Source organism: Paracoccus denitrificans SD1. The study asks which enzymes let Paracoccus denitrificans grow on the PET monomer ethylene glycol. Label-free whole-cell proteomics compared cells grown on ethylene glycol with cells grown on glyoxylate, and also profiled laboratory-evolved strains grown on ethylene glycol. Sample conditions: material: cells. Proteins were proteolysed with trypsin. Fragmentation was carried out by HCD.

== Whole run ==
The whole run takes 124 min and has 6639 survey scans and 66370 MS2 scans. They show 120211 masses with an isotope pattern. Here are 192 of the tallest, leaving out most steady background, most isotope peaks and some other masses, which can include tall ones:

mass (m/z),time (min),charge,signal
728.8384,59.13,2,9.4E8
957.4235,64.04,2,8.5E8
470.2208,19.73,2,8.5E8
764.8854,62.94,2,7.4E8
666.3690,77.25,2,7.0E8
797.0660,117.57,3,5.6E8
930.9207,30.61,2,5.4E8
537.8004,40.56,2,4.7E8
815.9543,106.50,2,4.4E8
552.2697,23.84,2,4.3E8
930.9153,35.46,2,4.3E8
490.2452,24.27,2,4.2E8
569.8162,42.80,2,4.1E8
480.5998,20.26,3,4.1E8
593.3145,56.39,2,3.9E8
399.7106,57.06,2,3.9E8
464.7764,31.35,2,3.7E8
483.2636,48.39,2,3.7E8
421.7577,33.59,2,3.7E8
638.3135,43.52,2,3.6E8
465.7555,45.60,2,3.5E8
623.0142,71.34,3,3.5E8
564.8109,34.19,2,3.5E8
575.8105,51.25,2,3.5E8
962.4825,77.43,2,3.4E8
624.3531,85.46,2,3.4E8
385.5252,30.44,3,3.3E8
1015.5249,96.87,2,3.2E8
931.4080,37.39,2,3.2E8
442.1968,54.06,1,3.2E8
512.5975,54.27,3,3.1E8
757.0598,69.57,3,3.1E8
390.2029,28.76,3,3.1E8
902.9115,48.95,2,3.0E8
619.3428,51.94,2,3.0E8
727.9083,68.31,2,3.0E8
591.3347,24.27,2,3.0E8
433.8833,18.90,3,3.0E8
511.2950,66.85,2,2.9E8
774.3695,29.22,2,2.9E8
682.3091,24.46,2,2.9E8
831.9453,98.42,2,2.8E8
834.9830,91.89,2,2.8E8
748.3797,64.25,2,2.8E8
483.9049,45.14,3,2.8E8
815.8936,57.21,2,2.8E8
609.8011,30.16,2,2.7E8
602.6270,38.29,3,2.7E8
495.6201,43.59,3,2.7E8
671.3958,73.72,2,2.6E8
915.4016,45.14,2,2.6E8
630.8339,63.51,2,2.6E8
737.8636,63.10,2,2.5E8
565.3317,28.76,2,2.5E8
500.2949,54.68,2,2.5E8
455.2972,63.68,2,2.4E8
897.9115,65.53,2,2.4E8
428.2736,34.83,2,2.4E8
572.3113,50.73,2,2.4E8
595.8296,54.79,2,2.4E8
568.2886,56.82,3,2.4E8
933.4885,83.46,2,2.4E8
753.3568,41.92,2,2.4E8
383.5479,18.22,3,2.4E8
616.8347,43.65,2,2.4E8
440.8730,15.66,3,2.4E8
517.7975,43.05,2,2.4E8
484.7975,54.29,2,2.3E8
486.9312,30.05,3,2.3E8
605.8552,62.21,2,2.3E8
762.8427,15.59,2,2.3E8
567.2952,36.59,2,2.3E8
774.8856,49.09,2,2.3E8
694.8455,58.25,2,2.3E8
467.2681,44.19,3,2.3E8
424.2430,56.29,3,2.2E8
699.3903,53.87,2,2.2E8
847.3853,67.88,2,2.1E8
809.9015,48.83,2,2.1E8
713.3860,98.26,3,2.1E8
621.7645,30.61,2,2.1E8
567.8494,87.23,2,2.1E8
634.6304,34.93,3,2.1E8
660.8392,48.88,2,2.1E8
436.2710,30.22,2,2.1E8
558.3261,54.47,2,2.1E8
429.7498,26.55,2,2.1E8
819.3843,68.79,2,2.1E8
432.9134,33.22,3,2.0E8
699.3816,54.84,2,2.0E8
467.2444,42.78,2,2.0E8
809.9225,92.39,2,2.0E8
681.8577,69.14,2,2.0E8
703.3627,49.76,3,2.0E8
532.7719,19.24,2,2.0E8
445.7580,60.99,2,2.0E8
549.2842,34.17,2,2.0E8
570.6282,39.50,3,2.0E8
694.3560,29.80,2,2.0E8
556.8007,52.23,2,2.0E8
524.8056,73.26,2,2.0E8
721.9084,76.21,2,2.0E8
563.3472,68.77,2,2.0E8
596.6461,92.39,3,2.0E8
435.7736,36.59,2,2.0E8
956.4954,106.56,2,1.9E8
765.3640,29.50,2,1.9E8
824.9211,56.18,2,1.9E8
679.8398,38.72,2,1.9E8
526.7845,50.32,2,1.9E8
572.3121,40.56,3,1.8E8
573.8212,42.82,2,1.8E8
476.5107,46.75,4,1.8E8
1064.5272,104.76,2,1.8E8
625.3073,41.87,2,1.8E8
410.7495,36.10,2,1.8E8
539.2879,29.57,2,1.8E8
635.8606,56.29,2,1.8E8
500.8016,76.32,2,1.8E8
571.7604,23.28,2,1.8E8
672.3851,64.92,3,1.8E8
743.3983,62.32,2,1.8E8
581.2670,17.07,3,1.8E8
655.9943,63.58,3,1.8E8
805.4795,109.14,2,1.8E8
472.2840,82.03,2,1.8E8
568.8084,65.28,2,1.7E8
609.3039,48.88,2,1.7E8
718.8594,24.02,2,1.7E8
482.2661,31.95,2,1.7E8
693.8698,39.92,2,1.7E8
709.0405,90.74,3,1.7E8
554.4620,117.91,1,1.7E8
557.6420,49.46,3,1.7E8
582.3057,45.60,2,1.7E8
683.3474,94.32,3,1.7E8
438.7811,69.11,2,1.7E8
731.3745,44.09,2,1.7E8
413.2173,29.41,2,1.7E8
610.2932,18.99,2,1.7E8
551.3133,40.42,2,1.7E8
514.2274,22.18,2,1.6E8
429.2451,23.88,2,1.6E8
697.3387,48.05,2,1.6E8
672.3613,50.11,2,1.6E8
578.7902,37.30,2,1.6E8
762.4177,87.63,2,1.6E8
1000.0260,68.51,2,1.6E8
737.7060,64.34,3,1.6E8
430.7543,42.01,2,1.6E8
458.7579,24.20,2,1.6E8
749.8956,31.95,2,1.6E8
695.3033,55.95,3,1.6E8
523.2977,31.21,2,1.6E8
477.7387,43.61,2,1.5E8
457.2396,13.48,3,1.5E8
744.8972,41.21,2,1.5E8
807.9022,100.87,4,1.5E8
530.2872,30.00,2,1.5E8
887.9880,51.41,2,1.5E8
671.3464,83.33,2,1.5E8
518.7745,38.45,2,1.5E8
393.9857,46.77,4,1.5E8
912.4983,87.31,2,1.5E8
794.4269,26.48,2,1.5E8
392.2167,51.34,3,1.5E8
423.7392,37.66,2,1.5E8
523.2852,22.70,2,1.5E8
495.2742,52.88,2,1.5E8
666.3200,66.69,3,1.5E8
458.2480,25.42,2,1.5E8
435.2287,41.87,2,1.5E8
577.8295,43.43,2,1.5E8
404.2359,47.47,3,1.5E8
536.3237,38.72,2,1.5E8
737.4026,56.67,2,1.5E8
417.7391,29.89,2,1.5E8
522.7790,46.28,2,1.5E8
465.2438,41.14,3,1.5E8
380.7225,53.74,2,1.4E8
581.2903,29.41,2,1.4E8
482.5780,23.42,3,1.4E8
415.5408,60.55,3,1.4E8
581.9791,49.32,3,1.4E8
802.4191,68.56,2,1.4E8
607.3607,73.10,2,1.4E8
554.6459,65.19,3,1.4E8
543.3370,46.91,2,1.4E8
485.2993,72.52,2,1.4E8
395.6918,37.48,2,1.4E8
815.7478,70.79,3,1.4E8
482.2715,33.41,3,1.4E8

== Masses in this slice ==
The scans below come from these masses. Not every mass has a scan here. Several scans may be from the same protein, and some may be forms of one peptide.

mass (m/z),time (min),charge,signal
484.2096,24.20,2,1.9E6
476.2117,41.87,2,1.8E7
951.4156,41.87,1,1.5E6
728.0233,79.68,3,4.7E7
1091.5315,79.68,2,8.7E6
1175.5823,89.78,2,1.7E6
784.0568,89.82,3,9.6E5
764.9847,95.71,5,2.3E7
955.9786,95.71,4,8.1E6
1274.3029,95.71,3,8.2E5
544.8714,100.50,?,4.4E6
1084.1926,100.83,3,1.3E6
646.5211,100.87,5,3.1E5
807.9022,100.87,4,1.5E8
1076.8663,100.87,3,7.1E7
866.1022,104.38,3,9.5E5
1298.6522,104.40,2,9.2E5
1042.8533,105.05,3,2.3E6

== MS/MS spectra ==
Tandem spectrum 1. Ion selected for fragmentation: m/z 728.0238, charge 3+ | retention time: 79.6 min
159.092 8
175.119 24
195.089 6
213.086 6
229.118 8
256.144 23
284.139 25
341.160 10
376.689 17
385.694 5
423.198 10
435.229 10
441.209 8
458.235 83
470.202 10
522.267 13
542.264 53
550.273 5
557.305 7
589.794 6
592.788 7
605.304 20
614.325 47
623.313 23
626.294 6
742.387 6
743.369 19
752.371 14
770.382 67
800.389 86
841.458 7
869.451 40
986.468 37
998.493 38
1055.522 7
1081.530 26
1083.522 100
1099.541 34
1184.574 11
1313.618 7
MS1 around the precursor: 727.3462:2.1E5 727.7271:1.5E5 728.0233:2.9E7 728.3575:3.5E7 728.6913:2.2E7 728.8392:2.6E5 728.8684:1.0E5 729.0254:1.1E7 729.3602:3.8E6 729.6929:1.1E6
Best candidate: HGLDVTFVETPWGEGVPADR
Posterior probability: 0.99
Marked peaks: [(1083.522, "y10"), (800.389, "y8"), (458.235, "y4"), (770.382, "b7"), (542.264, "y10²⁺"), (614.325, "y6"), (869.451, "b8"), (998.493, "b9"), (986.468, "y9"), (1099.541, "b10"), (1081.530, "b10-H2O"), (284.139, "int. PW"), (175.119, "y1"), (623.313, "b6"), (256.144, "int. PW-CO"), (605.304, "b6-H2O"), (743.369, "y7"), (376.689, "b7-H2O²⁺"), (752.371, "b7-H2O"), (522.267, "b5"), (1184.574, "y11"), (435.229, "b8²⁺"), (423.198, "b4"), (470.202, "int. PWGE"), (341.160, "int. PWG"), (229.118, "int. LD"), (159.092, "imm. W"), (441.209, "y4-NH3"), (592.788, "y11²⁺"), (841.458, "a8"), (557.305, "y5"), (1313.618, "y12"), (589.794, "b11-H2O²⁺"), (742.387, "a7"), (626.294, "int. PWGEGV"), (195.089, "b2"), (550.273, "b10²⁺"), (385.694, "b7²⁺")]

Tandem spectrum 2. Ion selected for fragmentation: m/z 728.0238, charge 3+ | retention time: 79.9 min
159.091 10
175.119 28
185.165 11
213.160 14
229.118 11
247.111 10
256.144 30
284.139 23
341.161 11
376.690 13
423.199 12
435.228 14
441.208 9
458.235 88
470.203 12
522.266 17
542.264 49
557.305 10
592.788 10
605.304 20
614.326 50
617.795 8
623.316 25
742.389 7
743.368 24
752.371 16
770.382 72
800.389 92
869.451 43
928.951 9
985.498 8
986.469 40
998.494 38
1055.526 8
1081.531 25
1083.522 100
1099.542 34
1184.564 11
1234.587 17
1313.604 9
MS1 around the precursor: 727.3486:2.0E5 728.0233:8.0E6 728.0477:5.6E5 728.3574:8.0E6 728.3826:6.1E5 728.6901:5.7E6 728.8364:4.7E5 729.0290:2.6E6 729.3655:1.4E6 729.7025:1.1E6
Same precursor as scan 1 and at about the same time. Shared peaks include that scan's y7, y8, y9, y10, y10²⁺, y11, y11²⁺ and y12.
Best candidate: HGLDVTFVETPWGEGVPADR
Posterior probability: 0.99
Marked peaks: [(1083.522, "y10"), (800.389, "y8"), (458.235, "y4"), (770.382, "b7"), (614.326, "y6"), (542.264, "y10²⁺"), (869.451, "b8"), (986.469, "y9"), (998.494, "b9"), (1099.542, "b10"), (256.144, "int. PW-CO"), (175.119, "y1"), (1081.531, "b10-H2O"), (623.316, "b6"), (743.368, "y7"), (284.139, "int. PW"), (605.304, "b6-H2O"), (522.266, "b5"), (752.371, "b7-H2O"), (435.228, "b8²⁺"), (376.690, "b7-H2O²⁺"), (423.199, "b4"), (470.203, "int. PWGE"), (1184.564, "y11"), (229.118, "int. LD"), (341.161, "int. PWG"), (159.091, "imm. W"), (592.788, "y11²⁺"), (557.305, "y5"), (928.951, "y17-H2O²⁺"), (441.208, "y4-NH3"), (1313.604, "y12"), (742.389, "a7")]

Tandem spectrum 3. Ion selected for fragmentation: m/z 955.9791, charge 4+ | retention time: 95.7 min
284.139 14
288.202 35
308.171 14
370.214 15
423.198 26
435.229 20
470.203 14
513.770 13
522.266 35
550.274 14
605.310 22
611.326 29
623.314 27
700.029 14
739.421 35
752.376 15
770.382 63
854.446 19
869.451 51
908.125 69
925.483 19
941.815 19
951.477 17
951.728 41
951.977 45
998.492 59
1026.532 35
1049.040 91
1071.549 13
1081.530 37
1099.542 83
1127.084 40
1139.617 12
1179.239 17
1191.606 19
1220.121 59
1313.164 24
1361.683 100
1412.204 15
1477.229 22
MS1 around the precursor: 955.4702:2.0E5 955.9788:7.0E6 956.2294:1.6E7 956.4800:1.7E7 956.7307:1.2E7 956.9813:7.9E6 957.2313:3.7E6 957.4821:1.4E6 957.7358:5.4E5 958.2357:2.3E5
Against scan 1, this peptide measures about 1638.84 Da heavier. Shared peaks include scan 1's b5, b6, b7, b8, b8²⁺, b9, b10 and b10²⁺. Moved by the same mass, divided by the ion's charge: scan 1's y10²⁺ to 1361.683 (y24²⁺ here), y11²⁺ to 1412.204 (y25²⁺ here).
Best candidate: HGLDVTFVETPWGEGVPADRFEEILTADKGHEIR
Posterior probability: 0.99
Marked peaks: [(1361.683, "y24²⁺"), (1049.040, "y18²⁺"), (1099.542, "b10"), (908.125, "y24³⁺"), (770.382, "b7"), (1220.121, "y22²⁺"), (998.492, "b9"), (869.451, "b8"), (951.977, "precursor-NH3⁴⁺ M+1"), (951.728, "precursor-NH3⁴⁺"), (1127.084, "y20²⁺"), (1081.530, "b10-H2O"), (288.202, "y2"), (739.421, "y6"), (1026.532, "y9"), (522.266, "b5"), (611.326, "y5"), (623.314, "b6"), (423.198, "b4"), (1313.164, "y23²⁺"), (605.310, "b6-H2O"), (435.229, "b8²⁺"), (854.446, "y7"), (941.815, "y25³⁺"), (1191.606, "y21²⁺"), (925.483, "y8"), (951.477, "precursor-H2O⁴⁺"), (752.376, "b7-H2O"), (370.214, "y6²⁺"), (1412.204, "y25²⁺"), (550.274, "b10²⁺"), (284.139, "int. PW"), (308.171, "b3"), (470.203, "int. PWGE"), (1071.549, "a10"), (513.770, "y9²⁺"), (1139.617, "y10")]

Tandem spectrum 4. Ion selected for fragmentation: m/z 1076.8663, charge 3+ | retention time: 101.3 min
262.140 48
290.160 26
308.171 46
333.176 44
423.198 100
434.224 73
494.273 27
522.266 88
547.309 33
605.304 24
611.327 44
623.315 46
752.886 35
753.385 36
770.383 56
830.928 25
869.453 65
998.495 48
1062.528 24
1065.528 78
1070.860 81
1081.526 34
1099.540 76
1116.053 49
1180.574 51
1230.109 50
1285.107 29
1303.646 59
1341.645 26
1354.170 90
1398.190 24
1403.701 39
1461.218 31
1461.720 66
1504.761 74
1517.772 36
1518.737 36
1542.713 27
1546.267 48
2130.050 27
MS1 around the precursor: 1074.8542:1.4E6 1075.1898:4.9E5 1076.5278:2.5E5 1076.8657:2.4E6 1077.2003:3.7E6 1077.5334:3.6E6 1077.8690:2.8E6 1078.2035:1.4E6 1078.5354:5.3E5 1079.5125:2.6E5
Against scan 3, the neutral mass is about 592.31 Da lighter. The peaks in common include scan 3's b3, b4, b5, b6, b7, b8, b9 and b10. Moved by the same mass, divided by the ion's charge: scan 3's y7 to 262.140 (y2 here), y8 to 333.176 (y3 here), y9 to 434.224 (y4 here), y10 to 547.309 (y5 here), y18²⁺ to 752.886 (y13²⁺ here).
Best candidate: HGLDVTFVETPWGEGVPADRFEEILTADK
Posterior probability: 0.99
Marked peaks: [(423.198, "b4"), (1354.170, "y24²⁺"), (522.266, "b5"), (1070.860, "precursor-H2O³⁺"), (1099.540, "b10"), (1504.761, "y13"), (434.224, "y4"), (1461.720, "y26²⁺ M+1"), (869.453, "b8"), (1303.646, "y23²⁺"), (770.383, "b7"), (1180.574, "y21²⁺"), (1230.109, "y22²⁺"), (1116.053, "y20²⁺"), (1546.267, "y28²⁺"), (998.495, "b9"), (262.140, "y2"), (308.171, "b3"), (623.315, "b6"), (333.176, "y3"), (611.327, "y10²⁺"), (1403.701, "y25²⁺"), (753.385, "y13²⁺ M+1"), (752.886, "y13²⁺"), (1081.526, "b10-H2O"), (547.309, "y5"), (1461.218, "y26²⁺"), (1285.107, "b23²⁺"), (2130.050, "y19"), (494.273, "a5"), (290.160, "b3-H2O"), (1341.645, "b24²⁺"), (830.928, "y15²⁺"), (1398.190, "b25²⁺"), (605.304, "b6-H2O")]

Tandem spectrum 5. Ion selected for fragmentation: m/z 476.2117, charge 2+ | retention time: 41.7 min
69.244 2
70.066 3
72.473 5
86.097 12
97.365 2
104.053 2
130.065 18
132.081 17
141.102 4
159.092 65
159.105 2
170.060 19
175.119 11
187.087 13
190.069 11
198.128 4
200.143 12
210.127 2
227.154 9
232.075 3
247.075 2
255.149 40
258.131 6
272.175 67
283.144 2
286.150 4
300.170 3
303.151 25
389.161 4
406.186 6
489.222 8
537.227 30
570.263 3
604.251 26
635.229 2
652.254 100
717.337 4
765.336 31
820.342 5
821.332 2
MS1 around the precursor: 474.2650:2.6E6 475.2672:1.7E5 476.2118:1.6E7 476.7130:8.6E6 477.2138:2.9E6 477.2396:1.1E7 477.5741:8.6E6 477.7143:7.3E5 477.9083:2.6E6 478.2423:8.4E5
Best candidate: WIDMCQR
Posterior probability: 0.90
Marked peaks: [(652.254, "y5"), (272.175, "a2"), (159.092, "imm. W"), (765.336, "y6"), (537.227, "y4"), (86.097, "imm. L/I"), (175.119, "y1"), (406.186, "y3"), (389.161, "y3-NH3"), (286.150, "y2-NH3"), (300.170, "b2"), (232.075, "int. CQ"), (635.229, "y5-NH3"), (104.053, "imm. M"), (247.075, "int. DM")]

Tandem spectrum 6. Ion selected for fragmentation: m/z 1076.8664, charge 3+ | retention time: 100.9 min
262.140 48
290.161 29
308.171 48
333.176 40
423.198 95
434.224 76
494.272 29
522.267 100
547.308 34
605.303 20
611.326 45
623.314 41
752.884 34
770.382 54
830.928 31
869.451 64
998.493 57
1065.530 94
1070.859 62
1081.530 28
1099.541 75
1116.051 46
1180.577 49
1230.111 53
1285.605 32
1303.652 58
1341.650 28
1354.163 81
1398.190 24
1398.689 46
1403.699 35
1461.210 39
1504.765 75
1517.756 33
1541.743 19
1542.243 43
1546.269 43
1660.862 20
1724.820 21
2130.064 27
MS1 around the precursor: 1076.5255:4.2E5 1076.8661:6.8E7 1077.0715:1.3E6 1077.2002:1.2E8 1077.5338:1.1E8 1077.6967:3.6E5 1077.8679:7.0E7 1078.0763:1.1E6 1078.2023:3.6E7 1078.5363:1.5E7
Same precursor as scan 4 and at about the same time. Recurring here: scan 4's y20²⁺, y21²⁺, y22²⁺, y23²⁺, y24²⁺, y25²⁺, y26²⁺ and y28²⁺.
Best candidate: HGLDVTFVETPWGEGVPADRFEEILTADK
Posterior probability: 0.98
Marked peaks: [(522.267, "b5"), (423.198, "b4"), (1354.163, "y24²⁺"), (434.224, "y4"), (1504.765, "y13"), (1099.541, "b10"), (869.451, "b8"), (1070.859, "precursor-H2O³⁺"), (1303.652, "y23²⁺"), (998.493, "b9"), (770.382, "b7"), (1230.111, "y22²⁺"), (1180.577, "y21²⁺"), (262.140, "y2"), (308.171, "b3"), (1398.689, "b25²⁺ M+1"), (1116.051, "y20²⁺"), (611.326, "y10²⁺"), (1546.269, "y28²⁺"), (1542.243, "b28²⁺ M+1"), (623.314, "b6"), (333.176, "y3"), (1461.210, "y26²⁺"), (1403.699, "y25²⁺"), (547.308, "y5"), (752.884, "y13²⁺"), (1517.756, "y27²⁺"), (830.928, "y15²⁺"), (494.272, "a5"), (290.161, "b3-H2O"), (1341.650, "b24²⁺"), (1081.530, "b10-H2O"), (2130.064, "y19"), (1398.190, "b25²⁺"), (1724.820, "b16"), (605.303, "b6-H2O"), (1660.862, "y15"), (1541.743, "b28²⁺")]

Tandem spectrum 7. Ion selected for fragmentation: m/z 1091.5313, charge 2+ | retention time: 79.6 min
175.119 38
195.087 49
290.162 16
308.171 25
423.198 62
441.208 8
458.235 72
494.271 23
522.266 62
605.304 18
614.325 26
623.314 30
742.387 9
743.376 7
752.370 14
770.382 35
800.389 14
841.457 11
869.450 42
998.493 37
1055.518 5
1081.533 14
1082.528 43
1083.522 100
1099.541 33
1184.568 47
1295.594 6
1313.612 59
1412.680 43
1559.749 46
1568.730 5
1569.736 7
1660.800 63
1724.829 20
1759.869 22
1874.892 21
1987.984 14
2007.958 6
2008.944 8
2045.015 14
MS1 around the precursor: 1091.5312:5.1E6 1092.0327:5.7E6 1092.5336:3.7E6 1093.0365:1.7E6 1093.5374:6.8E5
Same neutral mass as scan 1, at another charge and at about the same time. Recurring here: scan 1's b10, y1, y4, y6, y8, y10, y11 and y12.
Best candidate: HGLDVTFVETPWGEGVPADR
Posterior probability: 0.99
Marked peaks: [(1083.522, "y10"), (458.235, "y4"), (1660.800, "y15"), (522.266, "b5"), (423.198, "b4"), (1313.612, "y12"), (195.087, "b2"), (1184.568, "y11"), (1559.749, "y14"), (1082.528, "precursor-H2O²⁺"), (1412.680, "y13"), (869.450, "b8"), (175.119, "y1"), (998.493, "b9"), (770.382, "b7"), (1099.541, "b10"), (623.314, "b6"), (614.325, "y6"), (308.171, "b3"), (494.271, "a5"), (1759.869, "y16"), (1874.892, "y17"), (1724.829, "b16"), (605.304, "b6-H2O"), (290.162, "b3-H2O"), (1081.533, "b10-H2O"), (752.370, "b7-H2O"), (1987.984, "y18"), (800.389, "y8"), (841.457, "a8"), (742.387, "a7"), (441.208, "y4-NH3"), (1569.736, "b14 M+1"), (1295.594, "y12-H2O"), (2007.958, "b19"), (1568.730, "b14")]

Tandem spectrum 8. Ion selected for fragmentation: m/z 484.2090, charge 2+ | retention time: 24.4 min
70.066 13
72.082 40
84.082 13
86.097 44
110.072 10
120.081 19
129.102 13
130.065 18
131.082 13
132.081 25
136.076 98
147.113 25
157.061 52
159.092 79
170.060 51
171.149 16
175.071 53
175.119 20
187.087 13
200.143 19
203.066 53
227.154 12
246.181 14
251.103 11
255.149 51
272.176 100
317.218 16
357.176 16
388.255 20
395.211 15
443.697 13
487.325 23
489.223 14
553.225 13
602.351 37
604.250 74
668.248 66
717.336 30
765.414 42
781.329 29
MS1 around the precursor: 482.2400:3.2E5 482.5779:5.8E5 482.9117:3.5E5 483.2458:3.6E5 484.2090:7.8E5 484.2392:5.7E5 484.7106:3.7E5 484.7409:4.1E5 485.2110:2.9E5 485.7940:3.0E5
Relative to scan 5, this peptide measures about 15.99 Da heavier. The peaks in common include that scan's y1. Moved by the same mass: that scan's y4 to 553.225, y5 to 668.248, y6 to 781.329.
Best candidate: WIDM[+15.9949]CQR
Posterior probability: 0.90
Marked peaks: [(272.176, "a2"), (159.092, "imm. W"), (604.250, "y5-CH4SO"), (668.248, "y5"), (86.097, "imm. L/I"), (717.336, "y6-CH4SO"), (781.329, "y6"), (175.119, "y1"), (489.223, "y4-CH4SO"), (553.225, "y4")]
Likely co-fragmented peptide: SDYDVAAVK (2+, m/z 484.24): y1 147.113, b2 203.066, y2 246.181, y3 317.218, y4 388.255, y5 487.325, y6 602.351, y7 765.414

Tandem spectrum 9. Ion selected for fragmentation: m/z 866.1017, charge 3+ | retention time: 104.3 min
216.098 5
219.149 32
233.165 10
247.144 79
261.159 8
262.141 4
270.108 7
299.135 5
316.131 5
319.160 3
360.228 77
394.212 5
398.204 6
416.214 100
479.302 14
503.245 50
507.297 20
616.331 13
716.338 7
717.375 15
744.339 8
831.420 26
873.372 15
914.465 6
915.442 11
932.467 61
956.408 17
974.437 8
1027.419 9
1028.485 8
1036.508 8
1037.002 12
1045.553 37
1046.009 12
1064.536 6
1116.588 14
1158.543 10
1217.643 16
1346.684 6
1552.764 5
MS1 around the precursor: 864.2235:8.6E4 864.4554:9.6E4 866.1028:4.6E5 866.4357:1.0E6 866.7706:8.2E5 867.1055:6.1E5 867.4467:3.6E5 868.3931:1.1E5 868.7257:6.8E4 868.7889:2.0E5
Best candidate: VFLFPSTGTGGWETAITNTLSPGDK
Posterior probability: 0.99
Marked peaks: [(416.214, "y4"), (247.144, "b2"), (360.228, "b3"), (932.467, "y9"), (503.245, "y5"), (1045.553, "y10"), (219.149, "a2"), (831.420, "y8"), (507.297, "b4"), (1217.643, "y12"), (717.375, "y7"), (1116.588, "y11"), (479.302, "a4"), (616.331, "y6"), (1037.002, "y21-H2O²⁺ M+1"), (915.442, "y9-NH3"), (233.165, "int. FL-CO"), (261.159, "int. FL"), (1036.508, "y21-H2O²⁺"), (270.108, "int. PGD"), (1346.684, "y13"), (1064.536, "b11"), (398.204, "y4-H2O"), (914.465, "y9-H2O"), (316.131, "int. WE"), (216.098, "int. TN"), (262.141, "y2"), (319.160, "y3")]

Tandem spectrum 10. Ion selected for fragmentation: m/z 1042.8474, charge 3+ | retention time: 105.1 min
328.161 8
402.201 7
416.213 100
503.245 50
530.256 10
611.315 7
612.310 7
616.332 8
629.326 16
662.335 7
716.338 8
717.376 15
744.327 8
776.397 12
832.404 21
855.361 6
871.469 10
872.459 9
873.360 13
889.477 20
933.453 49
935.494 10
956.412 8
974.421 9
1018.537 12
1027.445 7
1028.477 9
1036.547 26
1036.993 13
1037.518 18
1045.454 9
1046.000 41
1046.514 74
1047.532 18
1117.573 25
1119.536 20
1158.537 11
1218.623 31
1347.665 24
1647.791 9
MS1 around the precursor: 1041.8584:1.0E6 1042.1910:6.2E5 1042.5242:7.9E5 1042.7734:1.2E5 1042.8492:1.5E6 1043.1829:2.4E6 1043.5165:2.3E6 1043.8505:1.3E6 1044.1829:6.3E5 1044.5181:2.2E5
Against scan 9, the neutral mass is about 530.24 Da heavier. Shared peaks include scan 9's y4, y5, y6 and y7.
Best candidate: TTQAQVFLFPSTGTGGWETAITN[Deamidated]TLSPGDK
Posterior probability: 0.99
Marked peaks: [(416.213, "y4"), (503.245, "y5"), (933.453, "y9"), (1046.000, "y21²⁺"), (1218.623, "y12"), (1036.547, "b9"), (1117.573, "y11"), (1347.665, "y13"), (832.404, "y8"), (889.477, "b8"), (1119.536, "y22²⁺"), (629.326, "b6"), (717.376, "y7"), (1036.993, "y21-H2O²⁺"), (1018.537, "b9-H2O"), (776.397, "b7"), (530.256, "b5"), (871.469, "b8-H2O"), (872.459, "b8-NH3"), (1647.791, "y16"), (616.332, "y6"), (328.161, "int. QAQ"), (611.315, "b6-H2O"), (402.201, "b4")]

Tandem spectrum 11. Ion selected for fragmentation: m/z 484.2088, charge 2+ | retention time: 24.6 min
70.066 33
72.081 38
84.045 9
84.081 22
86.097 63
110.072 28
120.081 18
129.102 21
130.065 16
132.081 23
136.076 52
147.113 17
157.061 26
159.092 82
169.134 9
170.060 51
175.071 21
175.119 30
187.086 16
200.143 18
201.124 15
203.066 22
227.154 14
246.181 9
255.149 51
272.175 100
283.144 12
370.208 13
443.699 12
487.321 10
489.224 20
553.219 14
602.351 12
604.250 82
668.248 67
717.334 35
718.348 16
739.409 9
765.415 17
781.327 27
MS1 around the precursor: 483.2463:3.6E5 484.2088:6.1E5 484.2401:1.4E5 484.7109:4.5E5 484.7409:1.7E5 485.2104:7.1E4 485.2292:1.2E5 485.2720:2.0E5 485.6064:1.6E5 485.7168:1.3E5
The same precursor as scan 8 and at about the same time. Recurring here: scan 8's y1, y4, y5 and y6.
Best candidate: WIDM[+15.9949]CQR
Posterior probability: 0.90
Marked peaks: [(272.175, "a2"), (159.092, "imm. W"), (604.250, "y5-CH4SO"), (668.248, "y5"), (86.097, "imm. L/I"), (717.334, "y6-CH4SO"), (175.119, "y1"), (781.327, "y6"), (489.224, "y4-CH4SO"), (553.219, "y4"), (84.045, "imm. Q-NH3")]

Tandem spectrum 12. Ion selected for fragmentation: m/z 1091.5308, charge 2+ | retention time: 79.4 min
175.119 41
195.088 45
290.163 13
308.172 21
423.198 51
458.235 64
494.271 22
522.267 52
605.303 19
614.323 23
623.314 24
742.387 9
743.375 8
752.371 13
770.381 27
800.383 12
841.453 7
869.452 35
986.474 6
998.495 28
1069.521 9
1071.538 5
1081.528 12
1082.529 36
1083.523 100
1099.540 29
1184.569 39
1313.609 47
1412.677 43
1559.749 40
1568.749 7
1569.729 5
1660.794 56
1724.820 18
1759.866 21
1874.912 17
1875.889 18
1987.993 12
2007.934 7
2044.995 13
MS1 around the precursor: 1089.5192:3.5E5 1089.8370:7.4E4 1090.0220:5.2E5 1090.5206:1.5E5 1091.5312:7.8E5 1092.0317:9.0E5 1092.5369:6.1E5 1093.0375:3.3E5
Same precursor as scan 7 and at about the same time. Shared peaks include that scan's y8, y10, y11, y12, y13, y14, y15 and y16.
Best candidate: HGLDVTFVETPWGEGVPADR
Posterior probability: 0.99
Marked peaks: [(1083.523, "y10"), (458.235, "y4"), (1660.794, "y15"), (522.267, "b5"), (423.198, "b4"), (1313.609, "y12"), (195.088, "b2"), (1412.677, "y13"), (175.119, "y1"), (1559.749, "y14"), (1184.569, "y11"), (1082.529, "precursor-H2O²⁺"), (869.452, "b8"), (1099.540, "b10"), (998.495, "b9"), (770.381, "b7"), (623.314, "b6"), (614.323, "y6"), (494.271, "a5"), (308.172, "b3"), (1759.866, "y16"), (605.303, "b6-H2O"), (1724.820, "b16"), (290.163, "b3-H2O"), (2044.995, "y19"), (752.371, "b7-H2O"), (1081.528, "b10-H2O"), (800.383, "y8"), (742.387, "a7"), (743.375, "y7"), (1568.749, "b14"), (2007.934, "b19"), (841.453, "a8"), (986.474, "y9")]

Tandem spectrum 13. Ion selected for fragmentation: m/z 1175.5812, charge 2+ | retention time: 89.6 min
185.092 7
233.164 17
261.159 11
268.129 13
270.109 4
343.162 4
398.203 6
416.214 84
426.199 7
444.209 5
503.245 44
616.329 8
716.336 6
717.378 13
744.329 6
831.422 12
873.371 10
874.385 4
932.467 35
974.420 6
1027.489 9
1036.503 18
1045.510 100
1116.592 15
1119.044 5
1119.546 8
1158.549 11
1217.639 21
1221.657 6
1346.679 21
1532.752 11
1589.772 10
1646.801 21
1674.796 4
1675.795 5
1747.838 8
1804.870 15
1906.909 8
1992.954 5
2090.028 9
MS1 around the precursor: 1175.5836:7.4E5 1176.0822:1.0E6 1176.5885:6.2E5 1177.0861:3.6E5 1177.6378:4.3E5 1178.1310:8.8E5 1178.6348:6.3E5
Compared with scan 9, the neutral mass is about 246.14 Da lighter. The peaks in common include that scan's y5, y6, y7, y8, y9, y11, y12 and y13. Moved by the same mass: scan 9's b4 to 261.159 (b2 here).
Best candidate: LFPSTGTGGWETAITNTLSPGDK
Posterior probability: 0.99
Marked peaks: [(1045.510, "y21²⁺"), (416.214, "y4"), (503.245, "y5"), (932.467, "y9"), (1346.679, "y13"), (1646.801, "y16"), (1217.639, "y12"), (1036.503, "y21-H2O²⁺"), (233.164, "a2"), (1116.592, "y11"), (1804.870, "y18"), (717.378, "y7"), (831.422, "y8"), (1532.752, "y14"), (261.159, "b2"), (1589.772, "y15"), (2090.028, "y21"), (1119.546, "y22²⁺ M+1"), (1747.838, "y17"), (616.329, "y6"), (185.092, "int. PS"), (398.203, "y4-H2O"), (1992.954, "y20"), (444.209, "int. PSTGT"), (1119.044, "y22²⁺"), (270.109, "int. PGD"), (343.162, "int. PSTG")]

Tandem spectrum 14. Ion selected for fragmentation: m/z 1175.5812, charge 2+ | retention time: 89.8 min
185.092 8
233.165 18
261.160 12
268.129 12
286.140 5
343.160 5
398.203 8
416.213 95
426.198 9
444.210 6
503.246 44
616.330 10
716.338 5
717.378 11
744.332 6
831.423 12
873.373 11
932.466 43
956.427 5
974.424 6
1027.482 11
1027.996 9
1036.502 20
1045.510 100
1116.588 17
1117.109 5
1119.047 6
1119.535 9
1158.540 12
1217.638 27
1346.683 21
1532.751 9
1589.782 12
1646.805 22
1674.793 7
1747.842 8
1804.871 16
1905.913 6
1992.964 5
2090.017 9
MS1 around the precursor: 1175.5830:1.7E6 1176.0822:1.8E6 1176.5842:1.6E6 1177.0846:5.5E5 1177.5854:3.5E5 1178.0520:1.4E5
Same precursor as scan 13 and at about the same time. Shared peaks include that scan's y15, y16, y17, y18, y20, y21, y21²⁺ and y22²⁺.
Best candidate: LFPSTGTGGWETAITNTLSPGDK
Posterior probability: 0.99
Marked peaks: [(1045.510, "y21²⁺"), (416.213, "y4"), (503.246, "y5"), (932.466, "y9"), (1217.638, "y12"), (1646.805, "y16"), (1346.683, "y13"), (1036.502, "y21-H2O²⁺"), (233.165, "a2"), (1116.588, "y11"), (1804.871, "y18"), (261.160, "b2"), (1589.782, "y15"), (831.423, "y8"), (268.129, "int. PST-H2O"), (717.378, "y7"), (616.330, "y6"), (2090.017, "y21"), (1532.751, "y14"), (185.092, "int. PS"), (1747.842, "y17"), (398.203, "y4-H2O"), (1905.913, "y19"), (444.210, "int. PSTGT"), (1119.047, "y22²⁺"), (343.160, "int. PSTG"), (1992.964, "y20"), (286.140, "int. PST")]

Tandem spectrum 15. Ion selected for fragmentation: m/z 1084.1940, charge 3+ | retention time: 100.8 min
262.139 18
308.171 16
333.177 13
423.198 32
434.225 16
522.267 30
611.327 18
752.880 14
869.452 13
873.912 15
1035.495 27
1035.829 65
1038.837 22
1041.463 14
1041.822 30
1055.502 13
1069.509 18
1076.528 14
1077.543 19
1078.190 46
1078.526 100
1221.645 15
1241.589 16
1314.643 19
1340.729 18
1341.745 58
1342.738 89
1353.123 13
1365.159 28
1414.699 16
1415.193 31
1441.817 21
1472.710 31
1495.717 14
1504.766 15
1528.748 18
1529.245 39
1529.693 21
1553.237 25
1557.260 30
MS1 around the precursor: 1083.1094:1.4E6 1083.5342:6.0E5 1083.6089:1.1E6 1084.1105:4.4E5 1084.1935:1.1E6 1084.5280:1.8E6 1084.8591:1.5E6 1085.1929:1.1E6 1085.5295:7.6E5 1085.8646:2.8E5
Best candidate: HGLDVTFVETPWGEGVPADRFEEILTADK plus a sodium ion in place of a proton (+21.982 Da), site not determined
Posterior probability: 0.40
Could also be: something unlisted [0.60]
Marked peaks: [(1078.526, "precursor-NH3³⁺"), (1078.190, "precursor-H2O³⁺"), (1529.245, "y27²⁺ M+1"), (423.198, "b4"), (1415.193, "y25²⁺ M+1"), (1557.260, "y28²⁺"), (522.267, "b5"), (1365.159, "y24²⁺"), (1314.643, "y23²⁺"), (1528.748, "y27²⁺"), (611.327, "y10²⁺"), (262.139, "y2"), (1414.699, "y25²⁺"), (434.225, "y4"), (308.171, "b3"), (873.912, "b16²⁺"), (1221.645, "y10"), (1504.766, "y13"), (752.880, "y13²⁺"), (1076.528, "y19²⁺"), (869.452, "b8"), (333.177, "y3")]

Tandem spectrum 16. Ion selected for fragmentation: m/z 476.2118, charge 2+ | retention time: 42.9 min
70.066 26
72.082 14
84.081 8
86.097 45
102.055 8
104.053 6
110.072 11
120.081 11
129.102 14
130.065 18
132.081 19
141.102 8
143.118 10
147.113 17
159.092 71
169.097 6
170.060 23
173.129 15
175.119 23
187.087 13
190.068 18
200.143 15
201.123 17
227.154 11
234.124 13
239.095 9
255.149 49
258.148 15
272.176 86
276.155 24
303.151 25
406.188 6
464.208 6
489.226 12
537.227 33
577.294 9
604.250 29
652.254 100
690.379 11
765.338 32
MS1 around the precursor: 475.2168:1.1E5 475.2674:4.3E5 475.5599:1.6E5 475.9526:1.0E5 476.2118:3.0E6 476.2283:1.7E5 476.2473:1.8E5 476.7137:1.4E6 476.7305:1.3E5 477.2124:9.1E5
The same precursor as scan 5. The peaks in common include scan 5's y1, y3, y4, y5 and y6.
Best candidate: WIDMCQR
Posterior probability: 0.90
Marked peaks: [(652.254, "y5"), (272.176, "a2"), (159.092, "imm. W"), (86.097, "imm. L/I"), (537.227, "y4"), (765.338, "y6"), (175.119, "y1"), (104.053, "imm. M"), (406.188, "y3")]

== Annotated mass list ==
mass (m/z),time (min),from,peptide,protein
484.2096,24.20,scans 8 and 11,WIDM[+15.9949]CQR,bhcA
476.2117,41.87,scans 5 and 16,WIDMCQR,bhcA
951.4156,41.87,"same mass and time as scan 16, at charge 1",WIDMCQR,bhcA
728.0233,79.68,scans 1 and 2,HGLDVTFVETPWGEGVPADR,bhcA
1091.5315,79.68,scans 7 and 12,HGLDVTFVETPWGEGVPADR,bhcA
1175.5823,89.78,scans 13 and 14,LFPSTGTGGWETAITNTLSPGDK,bhcA
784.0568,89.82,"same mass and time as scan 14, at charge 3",LFPSTGTGGWETAITNTLSPGDK,bhcA
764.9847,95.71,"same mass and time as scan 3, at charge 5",HGLDVTFVETPWGEGVPADRFEEILTADKGHEIR,bhcA
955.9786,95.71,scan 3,HGLDVTFVETPWGEGVPADRFEEILTADKGHEIR,bhcA
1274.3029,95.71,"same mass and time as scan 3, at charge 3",HGLDVTFVETPWGEGVPADRFEEILTADKGHEIR,bhcA
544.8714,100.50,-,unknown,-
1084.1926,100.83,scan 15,HGLDVTFVETPWGEGVPADRFEEILTADK with a sodium ion in place of a proton (+21.982 Da) (unlocalised) (only a guess),"bhcA, if the peptide is right"
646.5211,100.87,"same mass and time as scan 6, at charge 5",HGLDVTFVETPWGEGVPADRFEEILTADK,bhcA
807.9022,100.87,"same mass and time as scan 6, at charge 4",HGLDVTFVETPWGEGVPADRFEEILTADK,bhcA
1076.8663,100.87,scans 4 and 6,HGLDVTFVETPWGEGVPADRFEEILTADK,bhcA
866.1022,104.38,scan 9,VFLFPSTGTGGWETAITNTLSPGDK,bhcA
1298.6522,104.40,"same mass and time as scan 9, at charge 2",VFLFPSTGTGGWETAITNTLSPGDK,bhcA
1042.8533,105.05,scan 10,TTQAQVFLFPSTGTGGWETAITN[Deamidated]TLSPGDK,bhcA

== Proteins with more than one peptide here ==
- Scans 1, 2, 3, 4, 5, 6, 7, 8, 9, 10, 11, 12, 13, 14 and 16: 7 peptides of L-aspartate--glyoxylate aminotransferase (bhcA, A1B8Z3). These scans cover residues 52-81 and 94-134 of its 396 residues. Scan 15 may belong here too.